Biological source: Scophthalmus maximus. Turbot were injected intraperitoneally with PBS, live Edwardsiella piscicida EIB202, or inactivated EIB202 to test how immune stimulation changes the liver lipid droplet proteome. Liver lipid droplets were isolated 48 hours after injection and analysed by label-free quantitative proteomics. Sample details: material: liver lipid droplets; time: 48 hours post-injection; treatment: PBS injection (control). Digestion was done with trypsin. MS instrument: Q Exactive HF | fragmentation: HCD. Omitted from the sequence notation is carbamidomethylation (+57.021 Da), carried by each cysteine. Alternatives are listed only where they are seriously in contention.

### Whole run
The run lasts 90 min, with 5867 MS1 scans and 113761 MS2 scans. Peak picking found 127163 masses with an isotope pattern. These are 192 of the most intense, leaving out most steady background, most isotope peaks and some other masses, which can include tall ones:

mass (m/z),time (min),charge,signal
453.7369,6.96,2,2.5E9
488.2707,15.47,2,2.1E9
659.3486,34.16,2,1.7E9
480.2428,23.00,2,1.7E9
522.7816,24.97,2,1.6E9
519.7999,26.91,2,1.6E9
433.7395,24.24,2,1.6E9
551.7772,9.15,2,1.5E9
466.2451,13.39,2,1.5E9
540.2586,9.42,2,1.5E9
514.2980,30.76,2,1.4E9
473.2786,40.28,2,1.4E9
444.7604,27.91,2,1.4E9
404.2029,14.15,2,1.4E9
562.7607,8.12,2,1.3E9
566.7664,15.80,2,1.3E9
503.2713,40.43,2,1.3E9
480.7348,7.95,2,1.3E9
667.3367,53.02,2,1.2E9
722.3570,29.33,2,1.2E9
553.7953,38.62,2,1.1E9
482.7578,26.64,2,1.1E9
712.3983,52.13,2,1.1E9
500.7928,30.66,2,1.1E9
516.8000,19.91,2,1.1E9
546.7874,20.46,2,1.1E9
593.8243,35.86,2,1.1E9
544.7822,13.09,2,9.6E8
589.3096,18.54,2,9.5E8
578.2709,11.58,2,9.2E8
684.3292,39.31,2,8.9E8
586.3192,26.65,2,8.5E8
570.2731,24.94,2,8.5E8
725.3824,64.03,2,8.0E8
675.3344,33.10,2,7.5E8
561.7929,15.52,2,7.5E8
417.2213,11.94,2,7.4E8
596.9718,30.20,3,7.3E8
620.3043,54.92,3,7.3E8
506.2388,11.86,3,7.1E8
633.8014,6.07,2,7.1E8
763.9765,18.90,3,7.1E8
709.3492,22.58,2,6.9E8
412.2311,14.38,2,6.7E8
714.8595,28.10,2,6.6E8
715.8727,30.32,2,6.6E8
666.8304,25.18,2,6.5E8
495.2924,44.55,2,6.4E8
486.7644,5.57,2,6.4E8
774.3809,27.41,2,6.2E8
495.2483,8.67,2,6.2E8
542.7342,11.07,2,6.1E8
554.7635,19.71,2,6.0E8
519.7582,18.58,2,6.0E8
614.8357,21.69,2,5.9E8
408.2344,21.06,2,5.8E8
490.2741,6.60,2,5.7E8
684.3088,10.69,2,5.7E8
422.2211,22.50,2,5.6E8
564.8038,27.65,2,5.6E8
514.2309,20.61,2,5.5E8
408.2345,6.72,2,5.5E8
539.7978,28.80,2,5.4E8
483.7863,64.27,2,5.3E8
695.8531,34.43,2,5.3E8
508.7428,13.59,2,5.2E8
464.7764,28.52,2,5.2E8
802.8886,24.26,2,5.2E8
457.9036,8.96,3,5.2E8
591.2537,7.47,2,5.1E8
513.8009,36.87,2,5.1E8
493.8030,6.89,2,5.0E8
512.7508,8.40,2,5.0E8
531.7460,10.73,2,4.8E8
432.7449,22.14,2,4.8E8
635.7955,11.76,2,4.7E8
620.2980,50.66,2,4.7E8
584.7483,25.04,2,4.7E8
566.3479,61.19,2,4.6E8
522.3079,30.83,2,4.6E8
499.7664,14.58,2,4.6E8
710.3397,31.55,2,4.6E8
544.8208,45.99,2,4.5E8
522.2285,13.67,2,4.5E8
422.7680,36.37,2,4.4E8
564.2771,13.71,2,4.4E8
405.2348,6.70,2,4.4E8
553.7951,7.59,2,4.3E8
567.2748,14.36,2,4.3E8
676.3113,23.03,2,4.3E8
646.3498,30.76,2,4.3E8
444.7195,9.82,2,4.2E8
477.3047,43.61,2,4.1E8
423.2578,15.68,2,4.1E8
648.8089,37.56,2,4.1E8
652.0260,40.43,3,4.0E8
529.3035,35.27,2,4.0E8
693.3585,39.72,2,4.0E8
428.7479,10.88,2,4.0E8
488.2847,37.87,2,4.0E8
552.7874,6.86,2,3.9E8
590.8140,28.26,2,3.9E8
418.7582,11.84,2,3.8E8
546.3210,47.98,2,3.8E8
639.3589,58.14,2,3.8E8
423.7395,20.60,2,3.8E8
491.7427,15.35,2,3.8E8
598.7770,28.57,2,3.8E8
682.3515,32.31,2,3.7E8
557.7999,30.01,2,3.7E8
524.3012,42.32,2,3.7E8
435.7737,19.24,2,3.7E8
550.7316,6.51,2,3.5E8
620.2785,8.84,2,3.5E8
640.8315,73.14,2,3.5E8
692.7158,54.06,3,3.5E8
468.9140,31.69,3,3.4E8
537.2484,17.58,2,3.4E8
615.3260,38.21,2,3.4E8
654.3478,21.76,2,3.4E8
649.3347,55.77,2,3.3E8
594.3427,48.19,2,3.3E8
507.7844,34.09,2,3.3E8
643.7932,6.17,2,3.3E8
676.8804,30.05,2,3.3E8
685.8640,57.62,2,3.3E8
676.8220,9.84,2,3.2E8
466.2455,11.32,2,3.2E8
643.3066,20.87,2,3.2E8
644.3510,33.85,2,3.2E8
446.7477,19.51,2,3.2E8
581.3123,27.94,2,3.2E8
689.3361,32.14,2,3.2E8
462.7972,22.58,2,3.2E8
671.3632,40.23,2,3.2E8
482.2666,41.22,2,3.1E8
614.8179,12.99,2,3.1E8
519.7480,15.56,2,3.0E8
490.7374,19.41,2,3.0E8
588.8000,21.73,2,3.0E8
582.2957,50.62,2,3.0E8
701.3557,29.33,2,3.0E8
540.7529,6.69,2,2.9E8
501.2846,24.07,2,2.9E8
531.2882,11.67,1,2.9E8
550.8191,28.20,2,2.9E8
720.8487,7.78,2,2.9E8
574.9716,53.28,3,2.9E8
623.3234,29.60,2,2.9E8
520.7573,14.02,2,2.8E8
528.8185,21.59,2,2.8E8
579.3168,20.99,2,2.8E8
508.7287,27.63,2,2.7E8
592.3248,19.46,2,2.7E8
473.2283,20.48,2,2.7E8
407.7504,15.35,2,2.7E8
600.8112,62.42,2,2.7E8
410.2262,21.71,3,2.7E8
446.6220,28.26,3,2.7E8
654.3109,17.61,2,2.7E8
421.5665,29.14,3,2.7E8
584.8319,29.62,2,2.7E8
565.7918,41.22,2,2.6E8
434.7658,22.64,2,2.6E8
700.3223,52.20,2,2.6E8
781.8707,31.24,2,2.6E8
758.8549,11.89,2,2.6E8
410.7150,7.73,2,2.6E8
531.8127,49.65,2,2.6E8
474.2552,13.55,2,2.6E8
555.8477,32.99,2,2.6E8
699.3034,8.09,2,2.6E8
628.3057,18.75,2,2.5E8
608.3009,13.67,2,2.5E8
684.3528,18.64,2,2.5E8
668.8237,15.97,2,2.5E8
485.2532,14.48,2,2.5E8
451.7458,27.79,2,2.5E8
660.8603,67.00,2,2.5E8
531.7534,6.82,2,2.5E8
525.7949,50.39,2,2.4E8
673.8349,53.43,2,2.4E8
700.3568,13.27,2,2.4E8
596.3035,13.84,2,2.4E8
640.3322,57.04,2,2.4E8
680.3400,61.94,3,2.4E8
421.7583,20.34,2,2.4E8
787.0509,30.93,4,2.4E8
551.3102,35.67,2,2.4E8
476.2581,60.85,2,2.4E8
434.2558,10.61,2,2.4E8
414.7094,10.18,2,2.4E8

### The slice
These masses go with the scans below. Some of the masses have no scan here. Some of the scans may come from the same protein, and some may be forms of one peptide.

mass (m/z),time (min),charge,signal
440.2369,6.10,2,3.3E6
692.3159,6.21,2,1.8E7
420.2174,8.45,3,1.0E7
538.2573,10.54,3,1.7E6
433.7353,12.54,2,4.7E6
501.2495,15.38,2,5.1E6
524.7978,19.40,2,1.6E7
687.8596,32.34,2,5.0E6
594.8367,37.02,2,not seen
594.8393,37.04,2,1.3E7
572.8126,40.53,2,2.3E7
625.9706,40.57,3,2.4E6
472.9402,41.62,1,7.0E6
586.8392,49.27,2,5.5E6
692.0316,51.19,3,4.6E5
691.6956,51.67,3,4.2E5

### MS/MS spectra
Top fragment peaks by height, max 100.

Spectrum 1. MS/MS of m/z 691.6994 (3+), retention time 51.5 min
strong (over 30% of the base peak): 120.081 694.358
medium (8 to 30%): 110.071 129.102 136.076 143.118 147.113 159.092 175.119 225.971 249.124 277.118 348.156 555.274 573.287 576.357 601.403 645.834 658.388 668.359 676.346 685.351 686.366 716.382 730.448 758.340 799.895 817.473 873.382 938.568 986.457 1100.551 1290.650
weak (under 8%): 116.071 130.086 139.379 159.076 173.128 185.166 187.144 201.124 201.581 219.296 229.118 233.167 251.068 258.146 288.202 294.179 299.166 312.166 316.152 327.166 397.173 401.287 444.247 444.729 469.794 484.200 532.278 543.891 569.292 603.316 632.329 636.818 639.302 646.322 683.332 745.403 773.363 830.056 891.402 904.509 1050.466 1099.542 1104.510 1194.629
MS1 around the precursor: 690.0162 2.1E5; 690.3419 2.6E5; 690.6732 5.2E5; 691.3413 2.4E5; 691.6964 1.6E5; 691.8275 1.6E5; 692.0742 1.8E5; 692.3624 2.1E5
ID: TGVSVEIPPSDSSSETVILR (fairly confident, 90%)
Ion assignments: 694.36: y13++, 175.12: y1, 645.83: y12++, 685.35: y13-H2O++, 573.29: b6, 817.47: y7, 1290.65: y12, 555.27: b6-H2O, 686.37: b7, 601.40: y5, 668.36: b7-H2O, 730.45: y6, 401.29: y3, 258.15: b3, 904.51: y8, 397.17: internal PPSD, 288.20: y2, 316.15: internal SVE, 444.25: b5, 159.08: b2, 327.17: b4-H2O, 484.20: internal PPSDS, 636.82: y12-H2O++

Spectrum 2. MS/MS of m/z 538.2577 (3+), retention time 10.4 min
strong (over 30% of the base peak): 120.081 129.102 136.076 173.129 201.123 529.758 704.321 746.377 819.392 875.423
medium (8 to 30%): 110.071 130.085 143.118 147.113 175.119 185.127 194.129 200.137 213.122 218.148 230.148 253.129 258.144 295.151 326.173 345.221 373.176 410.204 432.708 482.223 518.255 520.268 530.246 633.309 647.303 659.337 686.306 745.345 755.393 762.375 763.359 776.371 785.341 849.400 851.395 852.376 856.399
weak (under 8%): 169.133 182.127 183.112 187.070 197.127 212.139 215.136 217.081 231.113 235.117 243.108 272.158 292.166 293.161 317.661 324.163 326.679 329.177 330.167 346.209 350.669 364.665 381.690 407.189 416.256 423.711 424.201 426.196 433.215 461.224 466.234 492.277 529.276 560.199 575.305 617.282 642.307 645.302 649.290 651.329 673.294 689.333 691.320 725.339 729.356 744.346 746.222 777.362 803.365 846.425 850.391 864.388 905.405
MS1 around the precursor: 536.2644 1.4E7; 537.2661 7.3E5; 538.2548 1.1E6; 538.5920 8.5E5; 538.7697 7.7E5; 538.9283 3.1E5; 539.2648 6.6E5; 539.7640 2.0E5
ID: YKDINQFGEGDQAK (confident, 99%)
Ion assignments: 704.32: y7, 120.08: F immonium, 129.10: y1-H2O, 201.12: y2-NH3, 136.08: Y immonium, 518.26: y5, 147.11: y1, 851.40: y8, 762.38: b6, 647.30: y6, 200.14: y2-H2O, 745.35: b6-NH3, 130.09: y1-NH3, 373.18: b6-NH3++, 520.27: b4, 686.31: y7-H2O, 218.15: y2, 407.19: b3, 426.20: y8++, 492.28: a4, 725.34: y13++, 329.18: y3-NH3, 346.21: y3, 381.69: b6++, 292.17: b2, 617.28: b5-NH3, 317.66: b5++
Probably co-isolated: SLESENAGLR (2+, m/z 538.27): 175.12: y1, 330.17: b3, 345.22: y3, 746.38: y7, 875.42: y8

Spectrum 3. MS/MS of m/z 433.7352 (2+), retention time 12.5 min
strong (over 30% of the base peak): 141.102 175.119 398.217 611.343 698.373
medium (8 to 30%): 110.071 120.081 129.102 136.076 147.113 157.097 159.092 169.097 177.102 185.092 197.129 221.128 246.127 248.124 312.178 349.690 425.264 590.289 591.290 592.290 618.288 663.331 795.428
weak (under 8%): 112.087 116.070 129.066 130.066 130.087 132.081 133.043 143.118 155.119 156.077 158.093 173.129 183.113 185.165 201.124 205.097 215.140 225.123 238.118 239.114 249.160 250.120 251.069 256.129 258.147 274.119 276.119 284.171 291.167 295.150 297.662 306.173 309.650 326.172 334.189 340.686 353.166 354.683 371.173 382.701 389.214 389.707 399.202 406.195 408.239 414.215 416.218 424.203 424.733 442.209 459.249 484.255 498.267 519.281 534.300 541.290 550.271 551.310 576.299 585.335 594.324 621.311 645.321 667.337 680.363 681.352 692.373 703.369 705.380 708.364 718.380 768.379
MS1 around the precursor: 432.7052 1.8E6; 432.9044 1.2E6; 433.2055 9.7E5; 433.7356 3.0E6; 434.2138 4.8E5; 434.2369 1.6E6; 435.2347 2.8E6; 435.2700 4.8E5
ID: APSWLHR (confident, 99%)
Ion assignments: 698.37: y5, 398.22: y6++, 611.34: y4, 141.10: a2, 175.12: y1, 425.26: y3, 169.10: b2, 312.18: y2, 110.07: H immonium, 795.43: y6, 349.69: y5++, 185.09: internal PS, 159.09: W immonium, 157.10: internal PS-CO, 389.21: y6-H2O++, 680.36: y5-H2O, 681.35: y5-NH3, 340.69: y5-H2O++, 274.12: internal SW, 238.12: b3-H2O, 256.13: b3, 389.71: y6-NH3++, 424.73: precursor-H2O++, 371.17: internal PSW, 414.22: a4, 306.17: y4++, 295.15: y2-NH3, 112.09: R-NH3 immonium, 297.66: y4-NH3++, 408.24: y3-NH3, 621.31: internal PSWLH, 158.09: y1-NH3, 484.26: internal PSWL, 442.21: b4

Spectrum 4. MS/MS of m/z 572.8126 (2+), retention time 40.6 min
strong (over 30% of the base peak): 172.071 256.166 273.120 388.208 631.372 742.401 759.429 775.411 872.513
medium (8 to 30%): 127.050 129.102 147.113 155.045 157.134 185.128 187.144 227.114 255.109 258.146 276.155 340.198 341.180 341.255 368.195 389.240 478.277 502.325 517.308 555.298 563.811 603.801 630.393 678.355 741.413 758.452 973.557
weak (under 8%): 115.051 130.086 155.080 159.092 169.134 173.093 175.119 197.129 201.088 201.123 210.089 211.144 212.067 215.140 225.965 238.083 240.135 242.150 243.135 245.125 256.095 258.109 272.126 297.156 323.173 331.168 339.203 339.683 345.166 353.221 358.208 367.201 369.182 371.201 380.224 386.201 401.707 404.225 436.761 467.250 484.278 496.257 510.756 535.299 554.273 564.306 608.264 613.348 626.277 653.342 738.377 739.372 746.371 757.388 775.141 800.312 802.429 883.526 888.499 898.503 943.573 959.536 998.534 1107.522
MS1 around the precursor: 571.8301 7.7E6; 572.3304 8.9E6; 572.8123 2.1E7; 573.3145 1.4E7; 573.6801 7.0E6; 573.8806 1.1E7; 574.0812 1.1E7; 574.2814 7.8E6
ID: GNTLQEILEK (confident, 99%)
Ion assignments: 759.43: y6, 872.51: y7, 631.37: y5, 273.12: b3, 172.07: b2, 742.40: y6-NH3, 255.11: b3-H2O, 389.24: y3, 973.56: y8, 147.11: y1, 187.14: internal TL-CO, 276.16: y2, 502.33: y4, 741.41: y6-H2O, 155.05: b2-NH3, 478.28: y8-H2O++, 258.15: y2-H2O, 368.20: b4-H2O, 563.81: precursor-H2O++, 129.10: y1-H2O, 130.09: y1-NH3, 535.30: y9-H2O++, 613.35: y5-H2O, 564.31: precursor-NH3++, 245.13: a3, 197.13: internal TL-H2O, 215.14: internal TL, 256.10: b3-NH3, 484.28: internal LQEI, 243.14: internal EI, 436.76: y7++, 242.15: internal LQ, 258.11: internal QE, 496.26: b5-H2O, 739.37: b7-NH3, 369.18: b4-NH3, 738.38: b7-H2O, 358.21: a4, 386.20: b4, 626.28: b6-NH3, 998.53: b9
Probably co-isolated: EAALQLLTQR (2+, m/z 571.83): 175.12: y1, 201.09: b2, 272.13: b3, 404.23: y3, 517.31: y4, 630.39: y5, 758.45: y6

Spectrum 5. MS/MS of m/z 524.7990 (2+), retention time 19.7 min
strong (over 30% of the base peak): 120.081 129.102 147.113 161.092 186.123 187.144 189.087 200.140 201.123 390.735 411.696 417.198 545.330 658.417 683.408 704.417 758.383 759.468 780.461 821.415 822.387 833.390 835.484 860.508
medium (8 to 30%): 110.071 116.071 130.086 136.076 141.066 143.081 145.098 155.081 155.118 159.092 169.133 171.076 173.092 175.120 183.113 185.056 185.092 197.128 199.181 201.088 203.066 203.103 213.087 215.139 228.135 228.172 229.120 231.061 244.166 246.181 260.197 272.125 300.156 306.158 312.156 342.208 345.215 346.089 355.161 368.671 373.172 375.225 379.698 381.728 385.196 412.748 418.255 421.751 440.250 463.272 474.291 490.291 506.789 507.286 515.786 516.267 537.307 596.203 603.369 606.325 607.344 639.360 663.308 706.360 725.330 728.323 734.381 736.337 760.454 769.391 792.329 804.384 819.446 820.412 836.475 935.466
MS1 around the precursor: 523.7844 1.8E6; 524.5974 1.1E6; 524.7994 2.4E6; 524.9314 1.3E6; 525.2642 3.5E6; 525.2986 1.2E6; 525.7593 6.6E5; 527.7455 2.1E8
ID: STTTIAVEVK (confident, 99%)
Ion assignments: 147.11: y1, 860.51: y8, 545.33: y5, 759.47: y7, 129.10: y1-H2O, 658.42: y6, 161.09: a2, 189.09: b2, 130.09: y1-NH3, 246.18: y2, 171.08: b2-H2O, 373.17: b4-H2O, 272.13: b3-H2O, 474.29: y4, 375.23: y3, 515.79: precursor-H2O++, 300.16: internal AVE, 421.75: y8-H2O++, 228.17: y2-H2O

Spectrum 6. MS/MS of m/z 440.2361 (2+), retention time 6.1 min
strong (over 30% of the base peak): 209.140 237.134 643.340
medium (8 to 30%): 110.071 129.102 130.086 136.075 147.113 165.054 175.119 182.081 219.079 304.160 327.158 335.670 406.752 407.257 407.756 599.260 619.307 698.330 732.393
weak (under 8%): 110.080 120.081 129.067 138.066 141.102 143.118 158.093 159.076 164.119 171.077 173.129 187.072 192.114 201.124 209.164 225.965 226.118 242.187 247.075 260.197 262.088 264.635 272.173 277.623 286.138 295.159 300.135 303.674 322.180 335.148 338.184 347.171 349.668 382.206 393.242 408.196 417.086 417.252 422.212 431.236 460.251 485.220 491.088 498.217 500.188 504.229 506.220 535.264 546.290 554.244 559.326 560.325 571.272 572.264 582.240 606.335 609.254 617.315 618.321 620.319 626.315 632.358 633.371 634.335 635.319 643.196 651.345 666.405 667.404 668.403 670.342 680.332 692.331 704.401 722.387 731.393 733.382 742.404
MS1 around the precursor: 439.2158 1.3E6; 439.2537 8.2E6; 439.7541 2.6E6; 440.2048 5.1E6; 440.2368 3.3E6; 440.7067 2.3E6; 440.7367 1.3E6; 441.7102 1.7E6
ID: HVPLEER (fairly confident, 95%)
Ion assignments: 643.34: y5, 209.14: a2, 237.13: b2, 110.07: H immonium, 175.12: y1, 304.16: y2, 742.40: y6, 626.32: y5-NH3, 546.29: y4, 322.18: y5++, 158.09: y1-NH3, 431.24: precursor-H2O++

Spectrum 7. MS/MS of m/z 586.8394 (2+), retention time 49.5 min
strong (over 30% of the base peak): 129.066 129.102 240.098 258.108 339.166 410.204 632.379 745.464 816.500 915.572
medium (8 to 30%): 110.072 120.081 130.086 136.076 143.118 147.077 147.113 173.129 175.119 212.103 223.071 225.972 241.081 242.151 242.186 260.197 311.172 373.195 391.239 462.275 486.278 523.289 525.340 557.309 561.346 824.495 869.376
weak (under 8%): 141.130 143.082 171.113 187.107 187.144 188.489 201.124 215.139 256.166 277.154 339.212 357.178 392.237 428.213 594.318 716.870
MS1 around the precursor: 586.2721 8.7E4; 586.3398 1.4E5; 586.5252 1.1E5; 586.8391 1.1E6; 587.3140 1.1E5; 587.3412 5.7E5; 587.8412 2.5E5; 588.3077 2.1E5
ID: EQVALAVAMIK (confident, 99%)
Ion assignments: 816.50: y8, 632.38: y6, 240.10: b2-H2O, 915.57: y9, 745.46: y7, 339.17: b3-H2O, 258.11: b2, 410.20: b4-H2O, 129.10: y1-H2O, 462.28: y4, 561.35: y5, 147.11: y1, 260.20: y2, 391.24: y3, 242.15: internal AVA, 143.12: internal VA-CO, 523.29: b5-H2O, 242.19: y2-H2O, 241.08: b2-NH3, 130.09: y1-NH3, 594.32: b6-H2O, 357.18: b3, 256.17: internal ALA, 428.21: b4, 171.11: internal VA

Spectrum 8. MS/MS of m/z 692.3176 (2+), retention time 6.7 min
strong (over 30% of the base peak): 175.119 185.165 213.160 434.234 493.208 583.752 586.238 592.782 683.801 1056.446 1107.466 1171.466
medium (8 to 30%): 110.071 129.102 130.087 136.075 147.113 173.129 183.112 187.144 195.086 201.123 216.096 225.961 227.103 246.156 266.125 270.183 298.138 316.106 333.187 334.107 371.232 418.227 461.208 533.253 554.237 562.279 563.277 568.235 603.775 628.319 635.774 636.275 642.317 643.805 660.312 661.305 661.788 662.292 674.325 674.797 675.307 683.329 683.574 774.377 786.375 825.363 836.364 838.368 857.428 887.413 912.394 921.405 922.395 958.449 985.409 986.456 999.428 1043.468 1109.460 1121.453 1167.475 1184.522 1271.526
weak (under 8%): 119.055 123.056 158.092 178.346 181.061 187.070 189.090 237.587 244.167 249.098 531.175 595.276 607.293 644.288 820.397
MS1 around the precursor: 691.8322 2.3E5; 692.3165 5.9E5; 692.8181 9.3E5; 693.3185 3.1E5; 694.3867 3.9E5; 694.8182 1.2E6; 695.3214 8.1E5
ID: LVGEM[Oxidation]M[Oxidation]QETSAR (confident, 99%)
Ion assignments: 683.80: precursor-NH3++, 185.17: a2, 1107.47: y10-CH4SO, 1171.47: y10, 493.21: y8++, 213.16: b2, 175.12: y1, 586.24: y10++, 434.23: y4, 563.28: y5, 838.37: y7, 554.24: y10-CH4SO++, 636.28: y11++ isotope, 985.41: y8, 246.16: y2, 660.31: precursor-CH4SO++, 635.77: y11++, 334.11: internal GEM[Oxidation], 333.19: y3, 774.38: y7-CH4SO, 603.78: y11-CH4SO++, 461.21: y8-CH4SO++, 270.18: b3, 921.41: y8-CH4SO, 1121.45: b10-NH3, 158.09: y1-NH3

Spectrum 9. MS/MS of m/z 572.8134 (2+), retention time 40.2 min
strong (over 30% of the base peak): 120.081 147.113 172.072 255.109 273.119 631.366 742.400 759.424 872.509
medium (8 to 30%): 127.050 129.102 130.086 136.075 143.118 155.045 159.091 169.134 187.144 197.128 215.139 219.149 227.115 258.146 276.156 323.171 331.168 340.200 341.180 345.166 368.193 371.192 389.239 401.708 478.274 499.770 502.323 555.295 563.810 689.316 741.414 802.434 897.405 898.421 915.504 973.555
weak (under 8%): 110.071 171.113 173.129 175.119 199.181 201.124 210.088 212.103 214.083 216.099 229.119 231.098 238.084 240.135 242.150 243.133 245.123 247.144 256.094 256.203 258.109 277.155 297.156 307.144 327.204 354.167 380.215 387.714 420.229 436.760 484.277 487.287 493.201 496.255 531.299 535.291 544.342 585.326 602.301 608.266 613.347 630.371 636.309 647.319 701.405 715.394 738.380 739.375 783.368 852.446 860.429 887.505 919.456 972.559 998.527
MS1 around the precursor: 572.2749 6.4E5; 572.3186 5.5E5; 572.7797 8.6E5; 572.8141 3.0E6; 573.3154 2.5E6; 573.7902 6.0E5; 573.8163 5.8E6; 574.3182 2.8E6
Same precursor as scan 4 and at about the same time. Recurring here: that scan's y2, y3, y4, y5, y6, y7, y7++ and y8.
ID: GNTLQEILEK (confident, 99%)
Ion assignments: 759.42: y6, 872.51: y7, 172.07: b2, 273.12: b3, 742.40: y6-NH3, 631.37: y5, 255.11: b3-H2O, 147.11: y1, 973.56: y8, 389.24: y3, 187.14: internal TL-CO, 502.32: y4, 276.16: y2, 129.10: y1-H2O, 155.05: b2-NH3, 258.15: y2-H2O, 130.09: y1-NH3, 741.41: y6-H2O, 215.14: internal TL, 478.27: y8-H2O++, 563.81: precursor-H2O++, 368.19: b4-H2O, 371.19: internal LQE, 197.13: internal TL-H2O, 484.28: internal LQEI, 245.12: a3, 243.13: internal EI, 256.09: b3-NH3, 436.76: y7++, 258.11: internal QE, 738.38: b7-H2O, 496.26: b5-H2O, 242.15: internal LQ, 216.10: internal NT, 852.45: b8-NH3, 380.22: y6++

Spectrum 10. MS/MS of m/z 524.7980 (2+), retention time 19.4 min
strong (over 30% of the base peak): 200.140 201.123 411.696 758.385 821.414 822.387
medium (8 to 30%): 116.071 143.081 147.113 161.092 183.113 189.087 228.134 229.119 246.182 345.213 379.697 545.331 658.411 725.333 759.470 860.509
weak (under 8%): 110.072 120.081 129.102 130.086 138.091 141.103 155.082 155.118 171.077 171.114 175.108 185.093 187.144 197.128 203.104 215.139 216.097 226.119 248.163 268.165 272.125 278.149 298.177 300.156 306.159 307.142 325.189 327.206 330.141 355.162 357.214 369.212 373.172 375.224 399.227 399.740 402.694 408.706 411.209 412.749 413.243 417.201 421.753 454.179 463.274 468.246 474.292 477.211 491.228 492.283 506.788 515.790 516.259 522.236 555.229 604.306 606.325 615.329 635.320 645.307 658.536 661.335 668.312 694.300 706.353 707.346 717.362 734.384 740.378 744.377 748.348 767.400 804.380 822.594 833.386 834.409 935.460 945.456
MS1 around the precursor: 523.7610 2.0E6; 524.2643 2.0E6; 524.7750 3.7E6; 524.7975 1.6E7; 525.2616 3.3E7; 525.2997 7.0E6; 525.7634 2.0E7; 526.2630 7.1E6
Same precursor as scan 5 and at about the same time. The peaks in common include scan 5's b2, y1, y2, y3, y4, y5, y6 and y8.
ID: STTTIAVEVK (confident, 99%)
Ion assignments: 860.51: y8, 545.33: y5, 658.41: y6, 189.09: b2, 161.09: a2, 147.11: y1, 246.18: y2, 272.13: b3-H2O, 373.17: b4-H2O, 129.10: y1-H2O, 171.08: b2-H2O, 130.09: y1-NH3, 474.29: y4, 375.22: y3, 421.75: y8-H2O++, 357.21: y3-H2O, 515.79: precursor-H2O++

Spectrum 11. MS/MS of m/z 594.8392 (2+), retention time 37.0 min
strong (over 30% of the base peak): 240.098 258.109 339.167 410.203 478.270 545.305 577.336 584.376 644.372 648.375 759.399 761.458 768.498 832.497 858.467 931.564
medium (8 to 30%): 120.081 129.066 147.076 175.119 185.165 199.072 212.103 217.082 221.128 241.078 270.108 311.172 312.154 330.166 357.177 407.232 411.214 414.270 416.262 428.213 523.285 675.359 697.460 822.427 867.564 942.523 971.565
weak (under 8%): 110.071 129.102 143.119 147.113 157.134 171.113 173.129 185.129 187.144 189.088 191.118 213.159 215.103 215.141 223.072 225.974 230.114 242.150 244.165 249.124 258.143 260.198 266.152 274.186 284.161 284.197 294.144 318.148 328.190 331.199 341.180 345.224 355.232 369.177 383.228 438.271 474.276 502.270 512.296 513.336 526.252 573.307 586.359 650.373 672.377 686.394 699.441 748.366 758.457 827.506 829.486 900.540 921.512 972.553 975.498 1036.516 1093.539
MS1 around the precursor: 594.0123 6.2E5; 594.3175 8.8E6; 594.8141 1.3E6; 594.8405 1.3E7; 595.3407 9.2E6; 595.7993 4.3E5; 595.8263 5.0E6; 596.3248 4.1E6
Against scan 7, this peptide measures about 16.00 Da heavier. The peaks in common include scan 7's b2, b3, b4, y1 and y2. Moved by the same mass: that scan's y3 to 407.23, y4 to 478.27, y5 to 577.34, y6 to 648.38, y7 to 761.46.
ID: EQVALAVAM[Oxidation]IK (confident, 99%)
Ion assignments: 648.38: y6, 832.50: y8, 339.17: b3-H2O, 258.11: b2, 240.10: b2-H2O, 761.46: y7, 410.20: b4-H2O, 931.56: y9, 577.34: y5, 478.27: y4, 768.50: y8-CH4SO, 584.38: y6-CH4SO, 867.56: y9-CH4SO, 697.46: y7-CH4SO, 357.18: b3, 407.23: y3, 523.29: b5-H2O, 428.21: b4, 414.27: y4-CH4SO, 185.13: internal AL, 513.34: y5-CH4SO, 171.11: internal VA, 129.10: y1-H2O, 147.11: y1, 355.23: internal VALA, 157.13: internal AL-CO, 260.20: y2, 284.20: internal VAL, 143.12: internal VA-CO, 242.15: internal AVA, 318.15: internal VAM[Oxidation], 230.11: a2
Probably co-isolated: ESIVDVEAAVR (2+, m/z 594.31): 175.12: y1, 217.08: b2, 274.19: y2, 330.17: b3, 345.22: y3, 416.26: y4, 545.31: y5, 644.37: y6, 759.40: y7, 858.47: y8

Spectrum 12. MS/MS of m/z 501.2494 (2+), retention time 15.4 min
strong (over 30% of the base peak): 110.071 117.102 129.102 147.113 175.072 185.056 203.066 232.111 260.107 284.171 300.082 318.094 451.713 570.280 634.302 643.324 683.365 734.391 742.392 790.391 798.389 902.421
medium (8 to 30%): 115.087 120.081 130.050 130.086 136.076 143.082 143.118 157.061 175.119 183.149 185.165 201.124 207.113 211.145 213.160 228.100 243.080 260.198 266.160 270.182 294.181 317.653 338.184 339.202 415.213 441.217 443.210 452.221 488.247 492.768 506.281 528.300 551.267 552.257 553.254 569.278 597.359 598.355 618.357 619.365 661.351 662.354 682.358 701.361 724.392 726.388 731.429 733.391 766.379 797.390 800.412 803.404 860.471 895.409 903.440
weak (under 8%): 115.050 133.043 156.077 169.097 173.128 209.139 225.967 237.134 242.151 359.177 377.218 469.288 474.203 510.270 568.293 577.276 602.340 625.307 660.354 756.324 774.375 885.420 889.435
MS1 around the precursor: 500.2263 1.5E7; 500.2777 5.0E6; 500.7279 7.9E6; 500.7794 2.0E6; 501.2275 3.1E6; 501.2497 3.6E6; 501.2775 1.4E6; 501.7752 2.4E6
ID: VCVDIMHK (confident, 99%)
Ion assignments: 742.39: y6, 260.11: b2, 147.11: y1, 902.42: y7, 643.32: y5, 451.71: y7++, 232.11: a2, 129.10: y1-H2O, 284.17: y2, 110.07: H immonium, 130.09: y1-NH3, 528.30: y4, 569.28: b5-H2O, 266.16: y2-H2O, 415.21: y3, 724.39: y6-H2O, 625.31: y5-H2O, 359.18: b3, 133.04: C(cam) immonium, 474.20: b4
Probably co-isolated: DSDLQM[Oxidation]FK (2+, m/z 500.23): 203.07: b2, 294.18: y2, 318.09: b3, 441.22: y3, 682.36: y5, 797.39: y6

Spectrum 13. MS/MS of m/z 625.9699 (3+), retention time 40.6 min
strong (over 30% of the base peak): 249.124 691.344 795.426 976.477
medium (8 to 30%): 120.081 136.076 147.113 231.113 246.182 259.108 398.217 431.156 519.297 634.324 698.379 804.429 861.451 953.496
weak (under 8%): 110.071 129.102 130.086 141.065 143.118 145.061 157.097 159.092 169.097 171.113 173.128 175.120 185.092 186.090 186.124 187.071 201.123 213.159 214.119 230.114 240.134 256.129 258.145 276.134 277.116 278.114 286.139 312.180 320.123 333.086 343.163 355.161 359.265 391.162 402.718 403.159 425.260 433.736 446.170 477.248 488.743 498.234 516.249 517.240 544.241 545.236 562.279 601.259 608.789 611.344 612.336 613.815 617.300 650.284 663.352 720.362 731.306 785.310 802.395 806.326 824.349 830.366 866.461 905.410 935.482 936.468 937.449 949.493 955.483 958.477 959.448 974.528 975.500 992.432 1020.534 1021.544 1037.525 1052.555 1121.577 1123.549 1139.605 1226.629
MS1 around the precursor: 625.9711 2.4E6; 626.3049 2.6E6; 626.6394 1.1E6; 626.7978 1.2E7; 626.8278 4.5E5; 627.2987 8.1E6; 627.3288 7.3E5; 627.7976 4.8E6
Compared with scan 3, the neutral mass is about 1009.43 Da heavier. Recurring here: scan 3's y1, y2, y3, y4, y5, y6 and y6++.
ID: AN[Deamidated]SYNVSSVSAPSWLHR (leaning, 70%) or ANSYN[Deamidated]VSSVSAPSWLHR (doubtful, 25%)
The site of the modification is ambiguous.
Ion assignments (best match): 795.43: y6, 398.22: y6++, 953.50: y8, 136.08: Y immonium, 698.38: y5, 866.46: y7, 175.12: y1, 1226.63: y11, 611.34: y4, 258.15: internal VSA, 256.13: internal SAP, 159.09: W immonium, 312.18: y2, 992.43: b10-H2O, 806.33: b8-H2O, 936.47: y8-NH3, 187.07: b2, 1052.56: y9, 935.48: y8-H2O, 110.07: H immonium, 425.26: y3, 1139.61: y10, 240.13: internal VSA-H2O, 613.82: y11++, 343.16: internal SAPS, 824.35: b8, 720.36: y13++, 650.28: b6, 433.74: y7++, 663.35: y12++, 1121.58: y10-H2O, 477.25: y8++, 905.41: b9-H2O

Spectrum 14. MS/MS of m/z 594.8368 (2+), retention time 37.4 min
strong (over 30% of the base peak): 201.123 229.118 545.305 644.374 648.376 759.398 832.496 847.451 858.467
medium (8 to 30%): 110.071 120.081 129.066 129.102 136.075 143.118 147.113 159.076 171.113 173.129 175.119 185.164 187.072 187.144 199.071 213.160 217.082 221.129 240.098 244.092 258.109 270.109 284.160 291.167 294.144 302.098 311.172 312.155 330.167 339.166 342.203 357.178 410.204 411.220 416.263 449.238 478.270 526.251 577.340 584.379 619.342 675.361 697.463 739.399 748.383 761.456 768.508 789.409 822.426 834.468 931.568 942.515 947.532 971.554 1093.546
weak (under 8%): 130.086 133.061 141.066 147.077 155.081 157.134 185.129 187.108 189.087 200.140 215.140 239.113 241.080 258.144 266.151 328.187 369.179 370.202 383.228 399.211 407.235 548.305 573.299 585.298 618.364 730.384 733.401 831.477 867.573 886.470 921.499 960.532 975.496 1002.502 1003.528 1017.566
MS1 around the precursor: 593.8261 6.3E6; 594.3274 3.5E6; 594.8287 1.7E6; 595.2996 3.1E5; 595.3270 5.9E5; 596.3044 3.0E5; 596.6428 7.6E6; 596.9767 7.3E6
The same precursor as scan 11 and at about the same time. Recurring here: that scan's y1, y3, y4, y5, y6, y7, y8 and y9.
ID: EQVALAVAM[Oxidation]IK (confident, 99%)
Ion assignments: 648.38: y6, 832.50: y8, 761.46: y7, 240.10: b2-H2O, 258.11: b2, 339.17: b3-H2O, 931.57: y9, 577.34: y5, 410.20: b4-H2O, 129.10: y1-H2O, 147.11: y1, 478.27: y4, 697.46: y7-CH4SO, 584.38: y6-CH4SO, 357.18: b3, 130.09: y1-NH3, 867.57: y9-CH4SO, 241.08: b2-NH3, 407.24: y3
Probably co-isolated: ESIVDVEAAVR (2+, m/z 594.31): 175.12: y1, 217.08: b2, 330.17: b3, 416.26: y4, 545.31: y5, 644.37: y6, 759.40: y7, 858.47: y8, 971.55: y9

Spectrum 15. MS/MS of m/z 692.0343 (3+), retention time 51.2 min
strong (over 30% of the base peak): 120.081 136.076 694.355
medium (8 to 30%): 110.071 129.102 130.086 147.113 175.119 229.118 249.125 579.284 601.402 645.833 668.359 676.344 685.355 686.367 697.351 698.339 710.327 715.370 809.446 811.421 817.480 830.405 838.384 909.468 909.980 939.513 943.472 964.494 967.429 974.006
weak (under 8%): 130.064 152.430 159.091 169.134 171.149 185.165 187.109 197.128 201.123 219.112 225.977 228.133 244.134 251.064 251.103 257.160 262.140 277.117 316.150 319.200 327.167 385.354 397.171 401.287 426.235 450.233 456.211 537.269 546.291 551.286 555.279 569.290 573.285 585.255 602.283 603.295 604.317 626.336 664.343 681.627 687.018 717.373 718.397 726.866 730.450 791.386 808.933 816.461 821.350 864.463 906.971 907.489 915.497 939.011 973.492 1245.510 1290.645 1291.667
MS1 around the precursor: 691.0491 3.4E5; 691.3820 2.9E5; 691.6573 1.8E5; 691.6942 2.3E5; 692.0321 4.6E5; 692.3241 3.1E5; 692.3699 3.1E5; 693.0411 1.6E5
ID: TGVSVEIPPSDSSSETVILR picked at isotope +1 (fairly confident, 90%)
Ion assignments: 694.36: y13++, 686.37: b7, 685.36: y13-H2O++, 175.12: y1, 601.40: y5, 817.48: y7, 668.36: b7-H2O, 645.83: y12++, 426.24: b5-H2O, 730.45: y6, 555.28: b6-H2O, 1290.65: y12, 401.29: y3, 397.17: internal PPSD, 573.29: b6, 327.17: b4-H2O, 316.15: internal SVE

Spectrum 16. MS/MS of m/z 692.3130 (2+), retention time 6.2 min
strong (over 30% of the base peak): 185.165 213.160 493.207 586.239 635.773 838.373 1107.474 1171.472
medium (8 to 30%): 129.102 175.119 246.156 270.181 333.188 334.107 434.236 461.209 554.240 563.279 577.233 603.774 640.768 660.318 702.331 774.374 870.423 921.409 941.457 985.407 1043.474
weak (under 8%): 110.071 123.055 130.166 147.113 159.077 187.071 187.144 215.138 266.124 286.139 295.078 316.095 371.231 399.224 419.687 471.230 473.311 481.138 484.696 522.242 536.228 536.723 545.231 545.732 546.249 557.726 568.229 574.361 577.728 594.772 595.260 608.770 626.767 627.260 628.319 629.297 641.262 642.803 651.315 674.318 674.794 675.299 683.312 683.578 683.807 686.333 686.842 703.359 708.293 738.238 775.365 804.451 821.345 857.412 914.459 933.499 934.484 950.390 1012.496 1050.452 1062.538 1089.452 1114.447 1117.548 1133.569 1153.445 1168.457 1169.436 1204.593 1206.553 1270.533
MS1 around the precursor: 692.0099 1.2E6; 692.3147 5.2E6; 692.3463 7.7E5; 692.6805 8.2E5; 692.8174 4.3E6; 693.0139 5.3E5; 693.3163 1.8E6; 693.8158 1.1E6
Same precursor as scan 8. Shared peaks include that scan's y4, y5, y7, y8, y8++, y10, y10++ and y11++.
ID: LVGEM[Oxidation]M[Oxidation]QETSAR (confident, 99%)
Ion assignments: 185.17: a2, 1171.47: y10, 1107.47: y10-CH4SO, 586.24: y10++, 493.21: y8++, 213.16: b2, 635.77: y11++, 838.37: y7, 434.24: y4, 554.24: y10-CH4SO++, 563.28: y5, 985.41: y8, 921.41: y8-CH4SO, 333.19: y3, 660.32: precursor-CH4SO++, 175.12: y1, 334.11: internal GEM[Oxidation], 603.77: y11-CH4SO++, 774.37: y7-CH4SO, 577.23: y10-H2O++, 461.21: y8-CH4SO++, 246.16: y2, 270.18: b3, 683.81: precursor-NH3++, 577.73: y10-NH3++, 683.31: precursor-H2O++, 187.07: internal GE, 484.70: y8-NH3++, 399.22: b4, 1114.45: y9, 626.77: y11-H2O++, 1050.45: y9-CH4SO, 557.73: y9++, 371.23: a4, 481.14: internal GEM[Oxidation]M[Oxidation], 286.14: internal VGE, 627.26: y11-NH3++, 159.08: internal SA, 295.08: internal M[Oxidation]M[Oxidation], 1270.53: y11, 316.10: internal GEM[Oxidation]-H2O, 419.69: y7++, 950.39: b8, 629.30: b6-CH4SO

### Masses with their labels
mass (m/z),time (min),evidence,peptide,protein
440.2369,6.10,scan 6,HVPLEER,Vigilin (A0A6A4TI94)
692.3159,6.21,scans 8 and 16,LVGEM[Oxidation]M[Oxidation]QETSAR,Vigilin (A0A6A4TI94)
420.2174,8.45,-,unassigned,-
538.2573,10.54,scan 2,YKDINQFGEGDQAK,Vigilin (A0A6A4TI94)
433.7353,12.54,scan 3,APSWLHR,Vigilin (A0A6A4TI94)
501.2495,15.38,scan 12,VCVDIMHK,Vigilin (A0A6A4TI94)
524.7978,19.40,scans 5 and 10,STTTIAVEVK,Vigilin (A0A6A4TI94)
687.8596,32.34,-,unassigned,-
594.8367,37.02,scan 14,EQVALAVAM[Oxidation]IK,Vigilin (A0A6A4TI94)
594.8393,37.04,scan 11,EQVALAVAM[Oxidation]IK,Vigilin (A0A6A4TI94)
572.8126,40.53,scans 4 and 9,GNTLQEILEK,Vigilin (A0A6A4TI94)
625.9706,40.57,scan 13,AN[Deamidated]SYNVSSVSAPSWLHR (site uncertain),Vigilin (A0A6A4TI94)
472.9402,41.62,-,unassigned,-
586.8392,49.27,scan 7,EQVALAVAMIK,Vigilin (A0A6A4TI94)
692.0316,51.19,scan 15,TGVSVEIPPSDSSSETVILR picked at isotope +1,Vigilin (A0A6A4TI94)
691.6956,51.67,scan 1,TGVSVEIPPSDSSSETVILR,Vigilin (A0A6A4TI94)

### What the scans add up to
- Scans 1, 2, 3, 4, 5, 6, 7, 8, 9, 10, 11, 12, 13, 14, 15 and 16: 10 peptides of Vigilin (F2P81_006103, A0A6A4TI94). These scans cover residues 93-99, 101-122, 256-267, 287-297, 306-315, 327-356 and 373-389 of its 1341 residues.